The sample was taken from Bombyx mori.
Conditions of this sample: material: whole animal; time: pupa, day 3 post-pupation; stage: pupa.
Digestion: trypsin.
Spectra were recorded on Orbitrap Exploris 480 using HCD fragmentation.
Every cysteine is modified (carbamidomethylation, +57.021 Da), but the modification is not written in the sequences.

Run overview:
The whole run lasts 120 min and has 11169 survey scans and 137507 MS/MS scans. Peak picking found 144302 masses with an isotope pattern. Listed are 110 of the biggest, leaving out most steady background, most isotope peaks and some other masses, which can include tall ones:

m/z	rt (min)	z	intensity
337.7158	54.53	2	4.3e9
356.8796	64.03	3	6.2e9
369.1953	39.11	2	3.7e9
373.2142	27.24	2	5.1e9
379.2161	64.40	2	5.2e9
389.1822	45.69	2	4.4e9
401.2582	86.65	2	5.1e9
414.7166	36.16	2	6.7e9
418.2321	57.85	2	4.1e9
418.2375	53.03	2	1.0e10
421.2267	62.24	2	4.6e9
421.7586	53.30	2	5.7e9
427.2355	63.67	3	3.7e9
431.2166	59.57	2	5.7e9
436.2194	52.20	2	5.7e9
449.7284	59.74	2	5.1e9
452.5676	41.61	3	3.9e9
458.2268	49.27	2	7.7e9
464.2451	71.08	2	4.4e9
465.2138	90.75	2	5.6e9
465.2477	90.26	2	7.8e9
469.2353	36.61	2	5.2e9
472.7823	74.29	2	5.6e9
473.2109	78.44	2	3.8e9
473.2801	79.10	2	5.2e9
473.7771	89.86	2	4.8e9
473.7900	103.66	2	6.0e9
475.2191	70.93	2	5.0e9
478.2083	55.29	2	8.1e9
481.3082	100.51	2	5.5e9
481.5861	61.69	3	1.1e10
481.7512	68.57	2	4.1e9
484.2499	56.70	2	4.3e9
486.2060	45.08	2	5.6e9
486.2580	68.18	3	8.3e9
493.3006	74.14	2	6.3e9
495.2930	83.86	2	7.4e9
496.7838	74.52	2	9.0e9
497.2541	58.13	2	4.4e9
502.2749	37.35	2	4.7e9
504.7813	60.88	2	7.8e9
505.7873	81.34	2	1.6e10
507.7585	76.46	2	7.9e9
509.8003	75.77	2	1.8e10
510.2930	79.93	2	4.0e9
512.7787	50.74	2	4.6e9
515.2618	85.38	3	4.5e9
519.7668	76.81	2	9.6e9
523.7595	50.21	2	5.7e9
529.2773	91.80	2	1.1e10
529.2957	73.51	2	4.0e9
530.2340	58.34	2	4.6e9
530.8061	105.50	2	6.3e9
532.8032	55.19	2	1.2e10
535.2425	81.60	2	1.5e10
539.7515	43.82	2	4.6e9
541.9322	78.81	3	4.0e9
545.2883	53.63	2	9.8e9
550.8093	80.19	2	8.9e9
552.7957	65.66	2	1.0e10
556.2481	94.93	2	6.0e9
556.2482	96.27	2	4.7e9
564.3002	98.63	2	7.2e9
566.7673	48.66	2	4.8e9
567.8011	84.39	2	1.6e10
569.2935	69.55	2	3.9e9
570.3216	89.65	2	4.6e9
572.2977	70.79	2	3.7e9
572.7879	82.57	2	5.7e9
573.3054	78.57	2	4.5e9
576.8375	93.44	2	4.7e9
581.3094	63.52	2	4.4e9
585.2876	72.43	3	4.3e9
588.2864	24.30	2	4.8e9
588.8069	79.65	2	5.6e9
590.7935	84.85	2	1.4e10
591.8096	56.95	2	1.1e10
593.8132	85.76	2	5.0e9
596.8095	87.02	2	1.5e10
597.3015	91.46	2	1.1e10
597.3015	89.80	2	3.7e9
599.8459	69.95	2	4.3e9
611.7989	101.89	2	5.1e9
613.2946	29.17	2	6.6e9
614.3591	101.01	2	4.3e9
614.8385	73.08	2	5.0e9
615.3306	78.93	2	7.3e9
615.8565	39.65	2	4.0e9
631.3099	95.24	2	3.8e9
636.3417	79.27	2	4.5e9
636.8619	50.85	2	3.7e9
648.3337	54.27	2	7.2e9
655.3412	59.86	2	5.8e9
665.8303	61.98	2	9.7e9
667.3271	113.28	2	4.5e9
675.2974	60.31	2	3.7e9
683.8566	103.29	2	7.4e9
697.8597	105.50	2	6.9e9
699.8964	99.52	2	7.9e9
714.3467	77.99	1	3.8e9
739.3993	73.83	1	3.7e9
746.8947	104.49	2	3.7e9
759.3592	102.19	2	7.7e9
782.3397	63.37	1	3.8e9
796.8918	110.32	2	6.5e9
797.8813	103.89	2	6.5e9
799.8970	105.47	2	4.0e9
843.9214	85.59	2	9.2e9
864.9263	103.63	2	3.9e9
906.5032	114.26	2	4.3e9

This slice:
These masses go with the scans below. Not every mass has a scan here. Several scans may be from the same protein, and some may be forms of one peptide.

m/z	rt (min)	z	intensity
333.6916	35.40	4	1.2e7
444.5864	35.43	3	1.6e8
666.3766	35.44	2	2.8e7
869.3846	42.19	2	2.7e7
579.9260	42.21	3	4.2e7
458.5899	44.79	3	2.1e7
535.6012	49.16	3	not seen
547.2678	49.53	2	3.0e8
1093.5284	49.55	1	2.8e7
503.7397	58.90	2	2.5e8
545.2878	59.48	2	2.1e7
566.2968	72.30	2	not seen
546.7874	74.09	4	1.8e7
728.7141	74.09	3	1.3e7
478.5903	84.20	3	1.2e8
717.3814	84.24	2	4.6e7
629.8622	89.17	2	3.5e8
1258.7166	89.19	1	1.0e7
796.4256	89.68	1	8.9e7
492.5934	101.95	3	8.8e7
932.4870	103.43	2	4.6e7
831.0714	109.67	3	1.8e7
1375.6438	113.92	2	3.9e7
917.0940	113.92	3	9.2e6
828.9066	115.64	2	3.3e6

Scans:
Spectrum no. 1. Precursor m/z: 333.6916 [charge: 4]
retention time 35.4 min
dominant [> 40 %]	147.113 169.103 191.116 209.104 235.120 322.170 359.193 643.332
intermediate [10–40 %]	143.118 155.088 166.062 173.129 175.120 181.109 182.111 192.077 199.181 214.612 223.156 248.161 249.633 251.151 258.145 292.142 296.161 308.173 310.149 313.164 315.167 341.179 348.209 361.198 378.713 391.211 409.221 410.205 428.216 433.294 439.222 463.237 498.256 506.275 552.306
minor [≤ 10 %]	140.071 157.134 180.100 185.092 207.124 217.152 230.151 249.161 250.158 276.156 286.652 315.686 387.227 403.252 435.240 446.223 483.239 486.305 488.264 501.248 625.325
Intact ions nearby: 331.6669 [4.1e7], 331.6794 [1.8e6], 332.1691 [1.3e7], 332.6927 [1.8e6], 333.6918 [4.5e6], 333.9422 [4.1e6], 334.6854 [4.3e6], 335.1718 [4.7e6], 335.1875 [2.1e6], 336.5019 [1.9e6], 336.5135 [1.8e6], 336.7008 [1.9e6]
Identified fragments:
147.113,y1
248.161,y2
209.104,b2
310.149,b3
409.221,b4
506.275,b5
643.332,b6
322.170,b6++
378.713,b7++
230.151,y2-H2O
359.193,y3-NH3
180.100,y3-NH3++
446.223,y4-NH3
292.142,b3-H2O
391.211,b4-H2O
488.264,b5-H2O
625.325,b6-H2O
313.164,b6-H2O++
181.109,a2
207.124,PH-CO internal
223.156,HI-CO internal
235.120,PH internal
251.151,HI internal
ID: AHTVPHIISQTK, probability 0.99

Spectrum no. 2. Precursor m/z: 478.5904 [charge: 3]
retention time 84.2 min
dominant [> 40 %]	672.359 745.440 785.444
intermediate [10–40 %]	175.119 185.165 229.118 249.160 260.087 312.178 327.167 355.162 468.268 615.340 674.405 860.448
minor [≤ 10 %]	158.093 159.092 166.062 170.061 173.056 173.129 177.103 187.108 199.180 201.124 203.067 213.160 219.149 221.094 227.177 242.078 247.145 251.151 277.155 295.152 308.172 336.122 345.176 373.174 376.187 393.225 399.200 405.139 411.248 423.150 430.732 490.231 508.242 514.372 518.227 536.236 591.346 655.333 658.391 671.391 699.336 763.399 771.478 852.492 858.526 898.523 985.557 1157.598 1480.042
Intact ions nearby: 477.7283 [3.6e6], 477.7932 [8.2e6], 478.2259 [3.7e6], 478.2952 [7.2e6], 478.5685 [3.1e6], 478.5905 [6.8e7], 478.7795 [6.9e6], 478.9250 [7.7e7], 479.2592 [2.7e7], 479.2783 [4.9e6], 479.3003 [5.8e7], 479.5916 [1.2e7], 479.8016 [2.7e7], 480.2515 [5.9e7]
Identified fragments:
175.119,y1
312.178,y2
411.248,y3
468.268,y4
615.340,y5
308.172,y5++
672.359,y6
785.444,y7
393.225,y7++
898.523,y8
985.557,y9
1157.598,y11
277.155,b2
536.236,b5
158.093,y1-NH3
295.152,y2-NH3
655.333,y6-NH3
518.227,b5-H2O
249.160,a2
508.242,a5
173.056,GD internal
173.129,SI-CO internal
199.180,II-CO internal
201.124,SI internal
203.067,DS internal
221.094,YG internal
227.177,II internal
242.078,GDS-H2O internal
260.087,GDS internal
373.174,GDSI internal
423.150,YGDS internal
ID: LYGDSIIGFGVHR, probability 0.99

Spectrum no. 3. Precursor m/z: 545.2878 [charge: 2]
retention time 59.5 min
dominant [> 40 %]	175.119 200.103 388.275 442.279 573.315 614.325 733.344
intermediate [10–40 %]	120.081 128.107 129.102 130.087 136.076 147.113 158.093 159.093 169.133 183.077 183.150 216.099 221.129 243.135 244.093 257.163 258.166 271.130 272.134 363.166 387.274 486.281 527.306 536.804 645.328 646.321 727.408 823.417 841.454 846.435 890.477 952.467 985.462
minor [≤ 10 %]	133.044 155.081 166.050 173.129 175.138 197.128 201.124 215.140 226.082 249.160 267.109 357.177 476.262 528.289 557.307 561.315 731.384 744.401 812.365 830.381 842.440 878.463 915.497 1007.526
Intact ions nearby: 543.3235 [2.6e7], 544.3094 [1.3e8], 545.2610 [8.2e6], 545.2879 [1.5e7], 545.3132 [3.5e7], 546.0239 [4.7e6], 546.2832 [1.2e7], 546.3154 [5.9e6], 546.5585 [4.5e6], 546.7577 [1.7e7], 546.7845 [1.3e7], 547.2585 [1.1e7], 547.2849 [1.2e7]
Identified fragments:
175.119,y1
442.279,y4
557.307,y5
614.325,y6
727.408,y7
890.477,y8
200.103,b2
363.166,b3
158.093,y1-NH3
183.077,b2-NH3
136.076,imm. Y
ID: AQYLGDGPLR, probability 0.95

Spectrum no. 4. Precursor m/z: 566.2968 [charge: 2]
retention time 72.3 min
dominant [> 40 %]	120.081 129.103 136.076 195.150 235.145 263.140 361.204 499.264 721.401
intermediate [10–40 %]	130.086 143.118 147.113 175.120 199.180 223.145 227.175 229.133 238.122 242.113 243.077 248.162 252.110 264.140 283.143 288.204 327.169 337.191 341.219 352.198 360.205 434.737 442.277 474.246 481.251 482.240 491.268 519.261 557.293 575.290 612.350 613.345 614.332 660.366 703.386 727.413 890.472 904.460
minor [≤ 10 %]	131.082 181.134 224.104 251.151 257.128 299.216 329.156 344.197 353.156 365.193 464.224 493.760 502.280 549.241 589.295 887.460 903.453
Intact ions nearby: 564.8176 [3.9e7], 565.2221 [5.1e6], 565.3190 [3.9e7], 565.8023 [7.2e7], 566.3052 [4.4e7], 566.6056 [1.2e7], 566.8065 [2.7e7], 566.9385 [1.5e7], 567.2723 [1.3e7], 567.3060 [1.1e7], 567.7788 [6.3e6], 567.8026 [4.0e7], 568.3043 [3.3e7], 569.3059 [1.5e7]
Compared with scan 3, the neutral mass is about 42.02 Da heavier. Shared peaks include scan 3's y1, y4, y6, y7 and y8.
Identified fragments:
175.120,y1
288.204,y2
442.277,y4
614.332,y6
727.413,y7
890.472,y8
242.113,b2
575.290,b5
224.104,b2-H2O
557.293,p-H2O++
136.076,imm. Y
ID: [Acetyl]-AQYLGDGPLR, probability 0.70

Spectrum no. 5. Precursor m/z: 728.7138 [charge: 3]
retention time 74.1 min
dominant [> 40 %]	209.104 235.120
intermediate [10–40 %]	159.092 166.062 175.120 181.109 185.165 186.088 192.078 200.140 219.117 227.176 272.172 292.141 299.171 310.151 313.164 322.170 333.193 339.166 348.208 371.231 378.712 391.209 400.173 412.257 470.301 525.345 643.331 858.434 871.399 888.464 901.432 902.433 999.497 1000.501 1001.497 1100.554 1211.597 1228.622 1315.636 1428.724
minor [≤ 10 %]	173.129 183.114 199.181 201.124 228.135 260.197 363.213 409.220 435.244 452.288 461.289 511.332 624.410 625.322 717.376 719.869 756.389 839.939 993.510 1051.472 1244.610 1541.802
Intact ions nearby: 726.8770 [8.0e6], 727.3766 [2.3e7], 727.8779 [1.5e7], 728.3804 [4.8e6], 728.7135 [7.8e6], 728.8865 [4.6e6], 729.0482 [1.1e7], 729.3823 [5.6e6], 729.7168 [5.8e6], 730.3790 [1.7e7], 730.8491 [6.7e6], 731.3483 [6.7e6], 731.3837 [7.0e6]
Compared with scan 1, this peptide measures about 852.38 Da heavier. Shared peaks include that scan's b2, b3, b4, b6, b6++ and b7++. Moved by the same mass: scan 1's y1 to 999.497 (y7 here), y2 to 1100.554 (y8 here).
Identified fragments:
333.193,y2
871.399,y6
999.497,y7
1100.554,y8
1315.636,y10
1428.724,y11
1541.802,y12
839.939,y13++
888.464,y14++
209.104,b2
310.151,b3
409.220,b4
643.331,b6
322.170,b6++
378.712,b7++
292.141,b3-H2O
391.209,b4-H2O
625.322,b6-H2O
313.164,b6-H2O++
181.109,a2
173.129,TV-CO internal
183.114,TV-H2O internal
199.181,II-CO internal
201.124,TV internal
227.176,II internal
235.120,PH internal
461.289,PHII internal
159.092,imm. W
1000.501,y7 isotope
ID: AHTVPHIISQTKDEFFWK, probability 0.99

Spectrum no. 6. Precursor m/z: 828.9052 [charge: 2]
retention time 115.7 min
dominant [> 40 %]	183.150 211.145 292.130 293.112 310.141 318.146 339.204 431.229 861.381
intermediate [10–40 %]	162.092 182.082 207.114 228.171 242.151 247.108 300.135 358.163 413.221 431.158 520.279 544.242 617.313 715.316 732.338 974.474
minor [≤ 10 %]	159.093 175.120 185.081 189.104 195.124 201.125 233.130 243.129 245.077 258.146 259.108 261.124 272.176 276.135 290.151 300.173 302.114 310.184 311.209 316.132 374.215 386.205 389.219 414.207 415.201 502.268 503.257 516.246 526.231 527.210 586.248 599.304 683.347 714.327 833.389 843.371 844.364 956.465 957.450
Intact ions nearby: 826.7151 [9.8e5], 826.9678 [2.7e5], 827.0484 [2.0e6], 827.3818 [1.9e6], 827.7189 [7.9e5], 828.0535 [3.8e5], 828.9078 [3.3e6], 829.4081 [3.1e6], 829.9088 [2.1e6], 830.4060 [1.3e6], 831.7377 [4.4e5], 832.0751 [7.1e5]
Identified fragments:
182.082,y1
310.141,y2
520.279,y4
683.347,y5
318.146,b2
431.229,b3
617.313,b4
732.338,b5
861.381,b6
974.474,b7
292.130,y2-H2O
293.112,y2-NH3
502.268,y4-H2O
503.257,y4-NH3
300.135,b2-H2O
413.221,b3-H2O
414.207,b3-NH3
599.304,b4-H2O
714.327,b5-H2O
715.316,b5-NH3
843.371,b6-H2O
162.092,a1
290.151,a2
833.389,a6
183.150,PI-CO internal
211.145,PI internal
233.130,YP-CO internal
242.151,QL internal
245.077,DE internal
261.124,YP internal
272.176,LW-CO internal
300.173,LW internal
302.114,WD internal
339.204,PIQ internal
358.163,DEL internal
415.201,LWD internal
431.158,WDE internal
544.242,LWDE internal
159.093,imm. W
ID: [Acetyl]-FQLWDELYPIQY, probability 0.65

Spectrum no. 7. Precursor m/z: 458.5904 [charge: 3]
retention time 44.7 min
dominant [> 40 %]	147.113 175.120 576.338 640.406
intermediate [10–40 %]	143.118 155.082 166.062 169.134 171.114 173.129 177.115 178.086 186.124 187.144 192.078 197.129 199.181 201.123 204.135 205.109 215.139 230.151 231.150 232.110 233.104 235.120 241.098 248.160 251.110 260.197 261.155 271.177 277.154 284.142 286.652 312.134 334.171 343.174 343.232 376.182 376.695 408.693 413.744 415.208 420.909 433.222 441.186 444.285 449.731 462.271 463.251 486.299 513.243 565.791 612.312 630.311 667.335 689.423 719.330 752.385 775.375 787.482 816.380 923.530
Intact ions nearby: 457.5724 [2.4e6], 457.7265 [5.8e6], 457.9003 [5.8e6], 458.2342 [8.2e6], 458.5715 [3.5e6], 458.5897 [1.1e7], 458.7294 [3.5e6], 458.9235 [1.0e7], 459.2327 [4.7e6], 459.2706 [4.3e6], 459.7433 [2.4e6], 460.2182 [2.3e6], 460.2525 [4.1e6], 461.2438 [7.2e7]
Against scan 1, this peptide measures about 42.01 Da heavier. Shared peaks include that scan's y1 and y2. Shifted by that mass, divided by the ion's charge: scan 1's b2 to 251.110, b6++ to 343.174.
Identified fragments:
147.113,y1
248.160,y2
463.251,y4
576.338,y5
689.423,y6
413.744,y7++
923.530,y8
462.271,y8++
420.909,y11+++
251.110,b2
343.174,b6++
230.151,y2-H2O
233.104,b2-H2O
433.222,b4-H2O
667.335,b6-H2O
334.171,b6-H2O++
ID: [Acetyl]-AHTVPHIISQTK, probability 0.75

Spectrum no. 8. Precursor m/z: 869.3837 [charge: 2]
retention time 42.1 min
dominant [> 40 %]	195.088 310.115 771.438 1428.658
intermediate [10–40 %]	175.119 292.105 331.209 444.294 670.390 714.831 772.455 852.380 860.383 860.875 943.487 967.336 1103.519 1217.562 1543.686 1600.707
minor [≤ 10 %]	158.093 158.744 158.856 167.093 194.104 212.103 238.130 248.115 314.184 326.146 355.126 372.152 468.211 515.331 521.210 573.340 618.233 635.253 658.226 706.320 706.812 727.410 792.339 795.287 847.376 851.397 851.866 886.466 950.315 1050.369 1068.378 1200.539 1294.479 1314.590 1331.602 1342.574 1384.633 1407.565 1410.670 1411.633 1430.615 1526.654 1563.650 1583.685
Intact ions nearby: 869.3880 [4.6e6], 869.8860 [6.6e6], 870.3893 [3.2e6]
Identified fragments:
175.119,y1
331.209,y3
444.294,y4
573.340,y5
670.390,y6
771.438,y7
886.466,y8
943.487,y9
1103.519,y10
1217.562,y11
1331.602,y12
1428.658,y13
714.831,y13++
1543.686,y14
1600.707,y15
195.088,b2
310.115,b3
521.210,b5
635.253,b6
795.287,b7
967.336,b9
1068.378,b10
1294.479,b12
1407.565,b13
1563.650,b15
158.093,y1-NH3
314.184,y3-NH3
1200.539,y11-NH3
1411.633,y13-NH3
706.320,y13-NH3++
1526.654,y14-NH3
1583.685,y15-NH3
792.339,y15-NH3++
292.105,b3-H2O
618.233,b6-NH3
950.315,b9-NH3
1050.369,b10-H2O
167.093,a2
860.383,p-H2O++
860.875,p-NH3++
212.103,PN internal
326.146,PNN internal
658.226,PNNCGD internal
ID: HGDPNNCGDTPEIGVR, probability 0.99

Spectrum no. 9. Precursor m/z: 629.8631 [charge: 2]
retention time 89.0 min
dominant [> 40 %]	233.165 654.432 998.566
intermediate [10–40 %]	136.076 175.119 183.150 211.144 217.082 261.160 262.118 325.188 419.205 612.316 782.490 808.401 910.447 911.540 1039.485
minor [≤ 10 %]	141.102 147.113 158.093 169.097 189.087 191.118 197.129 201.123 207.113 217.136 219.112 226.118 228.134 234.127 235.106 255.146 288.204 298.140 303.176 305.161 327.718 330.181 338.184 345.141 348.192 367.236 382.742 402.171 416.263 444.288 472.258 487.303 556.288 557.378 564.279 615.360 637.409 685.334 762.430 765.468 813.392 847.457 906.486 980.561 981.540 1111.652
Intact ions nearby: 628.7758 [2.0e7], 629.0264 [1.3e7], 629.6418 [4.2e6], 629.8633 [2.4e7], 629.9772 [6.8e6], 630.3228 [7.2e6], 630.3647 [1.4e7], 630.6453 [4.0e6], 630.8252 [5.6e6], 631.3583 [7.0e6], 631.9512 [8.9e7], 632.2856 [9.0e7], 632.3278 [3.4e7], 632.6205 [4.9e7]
Identified fragments:
175.119,y1
288.204,y2
557.378,y5
654.432,y6
327.718,y6++
782.490,y7
911.540,y8
998.566,y9
1111.652,y10
261.160,b2
348.192,b3
158.093,y1-NH3
637.409,y6-NH3
765.468,y7-NH3
980.561,y9-H2O
981.540,y9-NH3
330.181,b3-H2O
233.165,a2
183.150,PL-CO internal
189.087,SE-CO internal
201.123,LS internal
211.144,PL internal
217.082,SE internal
226.118,QP internal
345.141,SEQ internal
367.236,PLGV internal
ID: FLSEQPLGVLR, probability 0.99

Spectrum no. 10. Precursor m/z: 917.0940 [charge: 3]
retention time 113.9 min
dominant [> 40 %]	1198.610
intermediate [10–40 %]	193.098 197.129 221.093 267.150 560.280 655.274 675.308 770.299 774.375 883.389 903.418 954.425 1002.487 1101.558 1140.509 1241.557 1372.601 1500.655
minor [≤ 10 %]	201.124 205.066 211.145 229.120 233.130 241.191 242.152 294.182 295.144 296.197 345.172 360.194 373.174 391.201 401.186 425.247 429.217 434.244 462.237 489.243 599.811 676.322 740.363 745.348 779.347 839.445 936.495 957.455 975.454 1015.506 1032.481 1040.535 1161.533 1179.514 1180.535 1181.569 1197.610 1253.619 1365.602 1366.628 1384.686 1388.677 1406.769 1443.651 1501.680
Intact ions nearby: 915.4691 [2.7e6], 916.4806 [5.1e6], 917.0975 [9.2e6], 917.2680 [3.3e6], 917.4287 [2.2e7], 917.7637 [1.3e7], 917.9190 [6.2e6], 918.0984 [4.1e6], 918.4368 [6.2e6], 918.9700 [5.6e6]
Identified fragments:
489.243,y4
560.280,y5
675.308,y6
774.375,y7
903.418,y8
1002.487,y9
1101.558,y10
1198.610,y11
599.811,y11++
1384.686,y12
295.144,b2
975.454,b10
1032.481,b11
1179.514,b12
1365.602,b13
957.455,b10-H2O
267.150,a2
197.129,PV internal
201.124,VE-CO internal
205.066,GM[Oxidation] internal
229.120,VE internal
296.197,PVV internal
401.186,PVGM[Oxidation] internal
ID: FFESGPGGPVGM[Oxidation]WWPVVEVDAGQER, probability 0.99

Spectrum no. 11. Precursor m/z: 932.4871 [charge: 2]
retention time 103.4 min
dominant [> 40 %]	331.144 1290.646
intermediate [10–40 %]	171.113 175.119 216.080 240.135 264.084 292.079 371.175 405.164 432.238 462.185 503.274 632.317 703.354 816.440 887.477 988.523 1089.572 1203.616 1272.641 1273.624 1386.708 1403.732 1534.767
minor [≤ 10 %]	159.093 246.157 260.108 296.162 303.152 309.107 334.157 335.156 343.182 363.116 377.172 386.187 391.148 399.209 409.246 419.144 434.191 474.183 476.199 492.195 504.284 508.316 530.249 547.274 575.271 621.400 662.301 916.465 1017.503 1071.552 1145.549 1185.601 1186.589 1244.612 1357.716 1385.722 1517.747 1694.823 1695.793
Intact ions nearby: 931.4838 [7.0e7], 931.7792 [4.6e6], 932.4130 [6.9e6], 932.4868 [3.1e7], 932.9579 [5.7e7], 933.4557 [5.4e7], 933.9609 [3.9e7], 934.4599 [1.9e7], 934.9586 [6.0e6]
Identified fragments: nothing assigned
ID: unassigned
Several fragments fit a peptide of similar m/z: AVCMLSNTTAIAEAWAR/2 at m/z 932.96, with b2 171.113, y1 175.119, y2 246.157, b3 331.144, y3 432.238, b4 462.185, y4 503.274, b5 575.271, y5 632.317, b6 662.301, y6 703.354, y7 816.440, y8 887.477, y9 988.523, y10 1089.572, y11 1203.616, y12 1290.646, y13 1403.732, y14 1534.767

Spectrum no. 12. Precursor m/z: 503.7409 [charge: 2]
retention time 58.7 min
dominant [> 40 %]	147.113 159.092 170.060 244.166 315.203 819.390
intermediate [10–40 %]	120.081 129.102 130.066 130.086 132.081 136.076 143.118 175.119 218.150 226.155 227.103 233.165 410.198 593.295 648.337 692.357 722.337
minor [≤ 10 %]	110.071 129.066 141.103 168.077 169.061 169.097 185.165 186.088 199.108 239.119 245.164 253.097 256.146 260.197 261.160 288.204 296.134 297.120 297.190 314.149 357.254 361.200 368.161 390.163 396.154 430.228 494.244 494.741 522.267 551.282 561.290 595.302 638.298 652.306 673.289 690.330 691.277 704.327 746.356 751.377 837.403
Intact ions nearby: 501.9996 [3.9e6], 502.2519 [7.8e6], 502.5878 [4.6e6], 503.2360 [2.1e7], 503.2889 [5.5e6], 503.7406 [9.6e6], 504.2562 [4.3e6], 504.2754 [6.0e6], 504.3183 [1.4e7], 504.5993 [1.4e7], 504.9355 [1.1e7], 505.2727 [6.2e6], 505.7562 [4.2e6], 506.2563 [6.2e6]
Identified fragments:
147.113,y1
218.150,y2
315.203,y3
430.228,y4
593.295,y5
722.337,y6
819.390,y7
410.198,y7++
691.277,b5
129.102,y1-H2O
130.086,y1-NH3
297.190,y3-H2O
704.327,y6-H2O
256.146,a2
673.289,PEYDPA internal
136.076,imm. Y
159.092,imm. W
ID: WPEYDPAK isolated at M+1, probability 0.99

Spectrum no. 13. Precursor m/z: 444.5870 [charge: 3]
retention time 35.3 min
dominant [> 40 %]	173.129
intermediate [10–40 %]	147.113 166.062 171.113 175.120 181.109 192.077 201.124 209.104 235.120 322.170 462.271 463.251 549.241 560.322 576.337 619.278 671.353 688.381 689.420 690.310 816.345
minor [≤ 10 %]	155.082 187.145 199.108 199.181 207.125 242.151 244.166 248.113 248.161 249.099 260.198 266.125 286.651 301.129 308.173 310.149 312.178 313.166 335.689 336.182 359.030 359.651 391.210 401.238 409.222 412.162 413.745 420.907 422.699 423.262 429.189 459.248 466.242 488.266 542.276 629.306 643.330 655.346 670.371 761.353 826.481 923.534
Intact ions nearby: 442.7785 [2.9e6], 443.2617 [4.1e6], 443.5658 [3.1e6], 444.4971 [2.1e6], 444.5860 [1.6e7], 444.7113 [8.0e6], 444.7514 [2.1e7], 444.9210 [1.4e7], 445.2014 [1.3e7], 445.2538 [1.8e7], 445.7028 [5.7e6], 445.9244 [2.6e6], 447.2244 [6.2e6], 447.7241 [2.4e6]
Same neutral mass as scan 1, at another charge and at about the same time. Recurring here: scan 1's b2, b3, b4, b6, b6++, y1 and y2.
Identified fragments:
147.113,y1
248.161,y2
463.251,y4
576.337,y5
689.420,y6
826.481,y7
413.745,y7++
923.534,y8
462.271,y8++
420.907,y11+++
209.104,b2
310.149,b3
409.222,b4
643.330,b6
322.170,b6++
391.210,b4-H2O
488.266,b5-H2O
313.166,b6-H2O++
181.109,a2
ID: AHTVPHIISQTK, probability 0.99
Likely co-fragmented peptide: SIQHYLK/2 at m/z 444.75, with b2 201.124, y2 260.198, y3 423.262, b4 466.242, y4 560.322, b5 629.306, y5 688.381

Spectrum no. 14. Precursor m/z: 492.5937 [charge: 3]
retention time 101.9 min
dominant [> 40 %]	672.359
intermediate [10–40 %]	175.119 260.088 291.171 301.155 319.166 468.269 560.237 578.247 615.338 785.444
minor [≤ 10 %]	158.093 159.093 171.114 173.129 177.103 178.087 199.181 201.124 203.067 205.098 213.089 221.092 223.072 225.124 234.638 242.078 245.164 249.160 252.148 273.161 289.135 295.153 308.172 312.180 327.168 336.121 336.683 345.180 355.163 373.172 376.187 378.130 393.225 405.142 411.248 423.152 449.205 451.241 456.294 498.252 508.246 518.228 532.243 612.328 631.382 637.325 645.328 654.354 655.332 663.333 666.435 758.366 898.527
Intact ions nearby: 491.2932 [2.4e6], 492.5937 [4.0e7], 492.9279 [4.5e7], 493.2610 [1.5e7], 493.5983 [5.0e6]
Relative to scan 2, the neutral mass is about 42.01 Da heavier. The peaks in common include scan 2's y3, y4, y5, y5++, y6, y7, y7++ and y8. Moved by the same mass: that scan's b2 to 319.166, b5 to 578.247.
Identified fragments:
175.119,y1
312.180,y2
411.248,y3
468.269,y4
234.638,y4++
615.338,y5
308.172,y5++
672.359,y6
336.683,y6++
785.444,y7
393.225,y7++
898.527,y8
319.166,b2
376.187,b3
578.247,b5
158.093,y1-NH3
295.153,y2-NH3
451.241,y4-NH3
655.332,y6-NH3
301.155,b2-H2O
560.237,b5-H2O
291.171,a2
171.114,IG internal
173.129,SI-CO internal
177.103,GF-CO internal
201.124,SI internal
203.067,DS internal
205.098,GF internal
221.092,YG internal
242.078,GDS-H2O internal
260.088,GDS internal
336.121,YGD internal
373.172,GDSI internal
423.152,YGDS internal
ID: [Acetyl]-LYGDSIIGFGVHR, probability 0.90

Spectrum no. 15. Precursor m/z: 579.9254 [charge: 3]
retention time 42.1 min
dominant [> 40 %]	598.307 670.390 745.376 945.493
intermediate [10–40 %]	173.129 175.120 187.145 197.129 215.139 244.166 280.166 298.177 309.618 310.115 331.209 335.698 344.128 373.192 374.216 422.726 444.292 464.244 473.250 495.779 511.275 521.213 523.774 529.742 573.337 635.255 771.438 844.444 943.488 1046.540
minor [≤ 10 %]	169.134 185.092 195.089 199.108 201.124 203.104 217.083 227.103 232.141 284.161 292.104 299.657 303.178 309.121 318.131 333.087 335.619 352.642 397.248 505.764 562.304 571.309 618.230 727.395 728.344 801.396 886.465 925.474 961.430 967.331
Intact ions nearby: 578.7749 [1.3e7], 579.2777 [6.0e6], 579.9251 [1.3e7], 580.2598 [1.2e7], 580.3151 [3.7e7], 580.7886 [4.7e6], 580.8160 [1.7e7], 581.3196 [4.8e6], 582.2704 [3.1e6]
Same neutral mass as scan 8, at another charge and at about the same time. The peaks in common include that scan's y1, y3, y4, y5, y6, y7, y8 and y9.
Identified fragments:
175.120,y1
331.209,y3
444.292,y4
573.337,y5
670.390,y6
335.698,y6++
771.438,y7
886.465,y8
943.488,y9
195.089,b2
310.115,b3
521.213,b5
635.255,b6
318.131,b6++
967.331,b9
925.474,y9-H2O
292.104,b3-H2O
618.230,b6-NH3
309.618,b6-NH3++
333.087,CGD internal
ID: HGDPNNCGDTPEIGVR, probability 0.99
Likely co-fragmented peptide: ITTVFSHAQR/2 at m/z 580.31, with b2 215.139, y2 303.178, y3 374.216, y4 511.275, y5 598.307, y6 745.376, y7 844.444, y8 945.493, y9 1046.540

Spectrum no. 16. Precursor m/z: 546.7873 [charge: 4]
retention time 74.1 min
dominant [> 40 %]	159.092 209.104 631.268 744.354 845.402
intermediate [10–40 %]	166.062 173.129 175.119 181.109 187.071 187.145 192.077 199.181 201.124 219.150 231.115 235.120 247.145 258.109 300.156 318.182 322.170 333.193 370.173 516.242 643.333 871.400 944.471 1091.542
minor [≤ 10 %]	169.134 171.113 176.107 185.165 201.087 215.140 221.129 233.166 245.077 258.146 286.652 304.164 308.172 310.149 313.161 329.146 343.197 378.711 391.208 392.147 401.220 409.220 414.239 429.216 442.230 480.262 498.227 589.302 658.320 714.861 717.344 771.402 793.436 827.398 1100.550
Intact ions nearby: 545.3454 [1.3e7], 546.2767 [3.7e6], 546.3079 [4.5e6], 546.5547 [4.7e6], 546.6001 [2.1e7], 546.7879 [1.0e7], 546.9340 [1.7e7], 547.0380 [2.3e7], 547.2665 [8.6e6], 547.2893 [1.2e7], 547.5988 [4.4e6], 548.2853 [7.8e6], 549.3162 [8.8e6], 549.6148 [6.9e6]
Same neutral mass as scan 5, in a different charge state and at about the same time. Recurring here: scan 5's b3, b4, b6, b6++, b7++, y2, y6 and y8.
Identified fragments:
333.193,y2
480.262,y3
871.400,y6
1100.550,y8
658.320,y10++
714.861,y11++
771.402,y12++
209.104,b2
310.149,b3
409.220,b4
643.333,b6
322.170,b6++
378.711,b7++
370.173,y5-NH3++
391.208,b4-H2O
313.161,b6-H2O++
181.109,a2
392.147,DEF internal
159.092,imm. W
ID: AHTVPHIISQTKDEFFWK, probability 0.99

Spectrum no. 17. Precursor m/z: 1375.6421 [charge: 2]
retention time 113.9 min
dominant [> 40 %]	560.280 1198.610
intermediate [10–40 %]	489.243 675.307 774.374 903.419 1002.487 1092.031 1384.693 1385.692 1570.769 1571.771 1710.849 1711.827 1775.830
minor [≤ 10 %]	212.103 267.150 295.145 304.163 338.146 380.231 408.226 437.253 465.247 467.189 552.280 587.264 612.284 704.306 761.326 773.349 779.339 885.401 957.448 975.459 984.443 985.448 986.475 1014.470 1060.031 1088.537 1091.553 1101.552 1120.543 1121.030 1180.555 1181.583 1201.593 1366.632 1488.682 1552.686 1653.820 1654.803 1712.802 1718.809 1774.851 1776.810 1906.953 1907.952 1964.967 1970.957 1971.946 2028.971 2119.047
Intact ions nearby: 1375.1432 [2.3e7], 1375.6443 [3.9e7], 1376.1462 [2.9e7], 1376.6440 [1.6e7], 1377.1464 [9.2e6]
Identified fragments:
304.163,y2
489.243,y4
560.280,y5
675.307,y6
774.374,y7
903.419,y8
1002.487,y9
1101.552,y10
1198.610,y11
1384.693,y12
1570.769,y13
1970.957,y17
295.145,b2
779.339,b8
975.459,b10
885.401,y8-H2O
1181.583,y11-NH3
1906.953,y17-CH4SO
704.306,b7-H2O
761.326,b8-H2O
957.448,b10-H2O
267.150,a2
1366.632,p-NH3++
212.103,GPG internal
408.226,PGGPV internal
465.247,PGGPVG internal
587.264,PVGM[Oxidation]W internal
773.349,PVGM[Oxidation]WW internal
1385.692,y12 isotope
1571.771,y13 isotope
1907.952,y17-CH4SO isotope
1971.946,y17 isotope
ID: FFESGPGGPVGM[Oxidation]WWPVVEVDAGQER isolated at M+1, probability 0.99

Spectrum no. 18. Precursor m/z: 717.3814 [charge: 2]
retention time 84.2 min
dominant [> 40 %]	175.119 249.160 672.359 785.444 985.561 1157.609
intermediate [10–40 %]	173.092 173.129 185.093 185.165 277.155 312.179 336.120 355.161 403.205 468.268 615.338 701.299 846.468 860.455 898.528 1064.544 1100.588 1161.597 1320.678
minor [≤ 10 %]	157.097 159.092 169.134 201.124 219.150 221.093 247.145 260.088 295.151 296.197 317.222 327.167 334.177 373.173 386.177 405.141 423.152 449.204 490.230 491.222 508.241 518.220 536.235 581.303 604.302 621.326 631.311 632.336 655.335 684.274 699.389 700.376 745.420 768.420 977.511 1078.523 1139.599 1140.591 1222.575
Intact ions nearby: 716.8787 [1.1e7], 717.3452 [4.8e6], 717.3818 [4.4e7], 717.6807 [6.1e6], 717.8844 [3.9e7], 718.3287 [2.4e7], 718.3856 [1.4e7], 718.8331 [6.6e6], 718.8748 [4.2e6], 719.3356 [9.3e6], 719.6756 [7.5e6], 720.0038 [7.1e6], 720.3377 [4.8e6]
Same neutral mass as scan 2, at another charge and at about the same time. Shared peaks include that scan's y2, y4, y5, y6, y7, y8, y9 and y11.
Identified fragments:
175.119,y1
312.179,y2
468.268,y4
615.338,y5
672.359,y6
785.444,y7
898.528,y8
985.561,y9
1100.588,y10
1157.609,y11
1320.678,y12
277.155,b2
334.177,b3
449.204,b4
536.235,b5
295.151,y2-NH3
655.335,y6-NH3
768.420,y7-NH3
1139.599,y11-H2O
1140.591,y11-NH3
631.311,b6-H2O
621.326,b12-H2O++
249.160,a2
508.241,a5
157.097,GV internal
173.129,SI-CO internal
201.124,SI internal
221.093,YG internal
260.088,GDS internal
336.120,YGD internal
373.173,GDSI internal
423.152,YGDS internal
ID: LYGDSIIGFGVHR, probability 0.99

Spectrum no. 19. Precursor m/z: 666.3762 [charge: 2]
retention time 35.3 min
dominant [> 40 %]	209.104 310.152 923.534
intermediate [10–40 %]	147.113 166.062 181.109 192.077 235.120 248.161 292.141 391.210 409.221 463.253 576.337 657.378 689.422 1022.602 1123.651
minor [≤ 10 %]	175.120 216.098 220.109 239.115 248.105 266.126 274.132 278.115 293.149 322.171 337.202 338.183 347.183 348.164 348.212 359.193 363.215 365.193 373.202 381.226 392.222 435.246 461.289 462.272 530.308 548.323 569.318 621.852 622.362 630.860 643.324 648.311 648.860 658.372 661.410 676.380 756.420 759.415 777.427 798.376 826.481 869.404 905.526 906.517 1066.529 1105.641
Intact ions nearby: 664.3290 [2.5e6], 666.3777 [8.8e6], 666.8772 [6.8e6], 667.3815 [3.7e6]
Same neutral mass as scan 1, at another charge and at about the same time. The peaks in common include scan 1's b2, b3, b4, b6++, y1 and y2.
Identified fragments:
147.113,y1
248.161,y2
463.253,y4
576.337,y5
689.422,y6
826.481,y7
923.534,y8
462.272,y8++
1022.602,y9
1123.651,y10
630.860,y11++
209.104,b2
310.152,b3
409.221,b4
322.171,b6++
756.420,b7
359.193,y3-NH3
905.526,y8-H2O
1105.641,y10-H2O
621.852,y11-H2O++
292.141,b3-H2O
391.210,b4-H2O
181.109,a2
381.226,a4
657.378,p-H2O++
216.098,SQ internal
235.120,PH internal
239.115,HT internal
338.183,HTV internal
461.289,PHII internal
548.323,PHIIS internal
676.380,PHIISQ internal
ID: AHTVPHIISQTK, probability 0.99

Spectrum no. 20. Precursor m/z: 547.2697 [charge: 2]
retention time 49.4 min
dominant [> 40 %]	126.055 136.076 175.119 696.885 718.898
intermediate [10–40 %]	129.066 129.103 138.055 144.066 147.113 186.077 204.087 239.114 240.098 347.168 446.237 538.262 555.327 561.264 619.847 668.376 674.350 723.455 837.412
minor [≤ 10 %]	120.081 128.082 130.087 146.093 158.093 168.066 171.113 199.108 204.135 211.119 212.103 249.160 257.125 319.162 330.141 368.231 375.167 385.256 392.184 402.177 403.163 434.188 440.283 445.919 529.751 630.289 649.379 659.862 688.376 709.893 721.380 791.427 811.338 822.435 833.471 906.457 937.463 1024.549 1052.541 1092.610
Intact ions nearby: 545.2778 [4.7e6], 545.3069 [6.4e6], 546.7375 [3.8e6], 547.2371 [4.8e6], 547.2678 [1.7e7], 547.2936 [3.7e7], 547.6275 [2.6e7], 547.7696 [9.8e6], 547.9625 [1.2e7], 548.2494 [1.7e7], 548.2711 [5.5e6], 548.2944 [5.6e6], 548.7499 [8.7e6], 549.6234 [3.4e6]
Identified fragments:
175.119,y1
347.168,y3
446.237,y4
561.264,y5
674.350,y6
837.412,y7
257.125,b2
158.093,y1-NH3
330.141,y3-NH3
239.114,b2-H2O
240.098,b2-NH3
402.177,b3-H2O
403.163,b3-NH3
630.289,b5-H2O
538.262,p-H2O++
392.184,YLD internal
136.076,imm. Y
ID: QQYLDVGDR, probability 0.99

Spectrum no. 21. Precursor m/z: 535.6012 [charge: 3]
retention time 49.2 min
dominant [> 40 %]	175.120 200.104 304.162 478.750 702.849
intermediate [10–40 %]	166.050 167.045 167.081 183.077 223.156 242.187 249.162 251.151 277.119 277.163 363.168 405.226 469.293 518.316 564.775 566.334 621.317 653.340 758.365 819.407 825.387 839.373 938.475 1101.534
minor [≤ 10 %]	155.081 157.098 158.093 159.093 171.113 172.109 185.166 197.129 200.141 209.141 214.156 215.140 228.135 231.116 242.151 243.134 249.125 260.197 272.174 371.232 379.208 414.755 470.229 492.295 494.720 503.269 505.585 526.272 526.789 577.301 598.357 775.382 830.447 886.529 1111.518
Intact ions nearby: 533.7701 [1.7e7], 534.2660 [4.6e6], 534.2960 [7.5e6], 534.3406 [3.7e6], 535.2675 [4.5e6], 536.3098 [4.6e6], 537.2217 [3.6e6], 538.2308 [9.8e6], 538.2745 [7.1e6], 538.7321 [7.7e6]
Identified fragments:
175.120,y1
304.162,y2
478.750,y8++
564.775,y10++
621.317,y11++
702.849,y12++
200.104,b2
363.168,b3
158.093,y1-NH3
938.475,y8-H2O
1111.518,y10-NH3
758.365,y13-NH3++
183.077,b2-NH3
172.109,a2
155.081,GP internal
171.113,LG internal
ID: AQYLGDGPLRNDER isolated at M+1, probability 0.90

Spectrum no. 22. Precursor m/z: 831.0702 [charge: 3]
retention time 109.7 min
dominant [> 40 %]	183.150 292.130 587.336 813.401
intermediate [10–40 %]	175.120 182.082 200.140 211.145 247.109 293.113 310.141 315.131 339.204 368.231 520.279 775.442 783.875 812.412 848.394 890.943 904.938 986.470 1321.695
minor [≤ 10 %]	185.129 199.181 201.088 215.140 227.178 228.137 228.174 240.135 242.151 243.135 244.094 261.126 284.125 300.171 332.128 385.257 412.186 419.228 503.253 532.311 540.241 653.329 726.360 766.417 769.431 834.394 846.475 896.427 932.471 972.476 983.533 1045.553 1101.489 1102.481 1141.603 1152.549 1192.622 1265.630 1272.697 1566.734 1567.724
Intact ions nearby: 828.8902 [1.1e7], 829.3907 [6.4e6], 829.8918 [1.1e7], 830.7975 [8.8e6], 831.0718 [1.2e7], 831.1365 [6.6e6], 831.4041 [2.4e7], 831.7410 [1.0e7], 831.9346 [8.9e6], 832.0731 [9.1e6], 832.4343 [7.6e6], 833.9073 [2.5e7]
Identified fragments:
182.082,y1
310.141,y2
520.279,y4
1152.549,b9
1265.630,b10
726.360,b11++
1566.734,b12
783.875,b12++
848.394,b13++
904.938,b14++
986.470,b15++
292.130,y2-H2O
293.113,y2-NH3
503.253,y4-NH3
896.427,b14-NH3++
339.204,PIQ internal
ID: KNYAEDRFQLWDELYPIQY, probability 0.99

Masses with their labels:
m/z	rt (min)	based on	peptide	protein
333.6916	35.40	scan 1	AHTVPHIISQTK	Carboxylic ester hydrolase (B0FGV8)
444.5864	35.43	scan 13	AHTVPHIISQTK	Carboxylic ester hydrolase (B0FGV8)
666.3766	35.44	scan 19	AHTVPHIISQTK	Carboxylic ester hydrolase (B0FGV8)
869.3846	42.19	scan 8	HGDPNNCGDTPEIGVR	Carboxylic ester hydrolase (B0FGV8)
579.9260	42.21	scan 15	HGDPNNCGDTPEIGVR	Carboxylic ester hydrolase (B0FGV8)
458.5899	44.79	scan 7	[Acetyl]-AHTVPHIISQTK (uncertain)	Carboxylic ester hydrolase (B0FGV8), if the peptide is right
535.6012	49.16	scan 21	AQYLGDGPLRNDER isolated at M+1	Carboxylic ester hydrolase (B0FGV8)
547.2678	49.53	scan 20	QQYLDVGDR	Carboxylic ester hydrolase (B0FGV8)
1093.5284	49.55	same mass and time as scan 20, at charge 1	QQYLDVGDR	Carboxylic ester hydrolase (B0FGV8)
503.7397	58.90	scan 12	WPEYDPAK isolated at M+1	Carboxylic ester hydrolase (B0FGV8)
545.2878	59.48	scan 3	AQYLGDGPLR	Carboxylic ester hydrolase (B0FGV8)
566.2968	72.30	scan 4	[Acetyl]-AQYLGDGPLR (uncertain)	Carboxylic ester hydrolase (B0FGV8), if the peptide is right
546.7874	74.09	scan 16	AHTVPHIISQTKDEFFWK	Carboxylic ester hydrolase (B0FGV8)
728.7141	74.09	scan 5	AHTVPHIISQTKDEFFWK	Carboxylic ester hydrolase (B0FGV8)
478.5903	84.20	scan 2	LYGDSIIGFGVHR	Carboxylic ester hydrolase (B0FGV8)
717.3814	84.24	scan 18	LYGDSIIGFGVHR	Carboxylic ester hydrolase (B0FGV8)
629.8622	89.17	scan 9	FLSEQPLGVLR	Carboxylic ester hydrolase (B0FGV8)
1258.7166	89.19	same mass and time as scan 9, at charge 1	FLSEQPLGVLR	Carboxylic ester hydrolase (B0FGV8)
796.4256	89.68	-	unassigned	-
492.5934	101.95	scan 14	[Acetyl]-LYGDSIIGFGVHR	Carboxylic ester hydrolase (B0FGV8)
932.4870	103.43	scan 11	unassigned	-
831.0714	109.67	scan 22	KNYAEDRFQLWDELYPIQY	Carboxylic ester hydrolase (B0FGV8)
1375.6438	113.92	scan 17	FFESGPGGPVGM[Oxidation]WWPVVEVDAGQER isolated at M+1	Carboxylic ester hydrolase (B0FGV8)
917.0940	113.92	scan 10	FFESGPGGPVGM[Oxidation]WWPVVEVDAGQER	Carboxylic ester hydrolase (B0FGV8)
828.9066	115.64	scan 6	[Acetyl]-FQLWDELYPIQY (uncertain)	Carboxylic ester hydrolase (B0FGV8), if the peptide is right

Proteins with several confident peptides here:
- Scans 1, 2, 3, 5, 8, 9, 10, 12, 13, 14, 15, 16, 17, 18, 19, 20, 21 and 22: 11 peptides of Carboxylic ester hydrolase (100141431, B0FGV8). These scans cover residues 295-330, 334-351, 393-406, 414-426, 506-538 and 543-561 of its 561 residues. Scans 4, 6 and 7 may belong here too.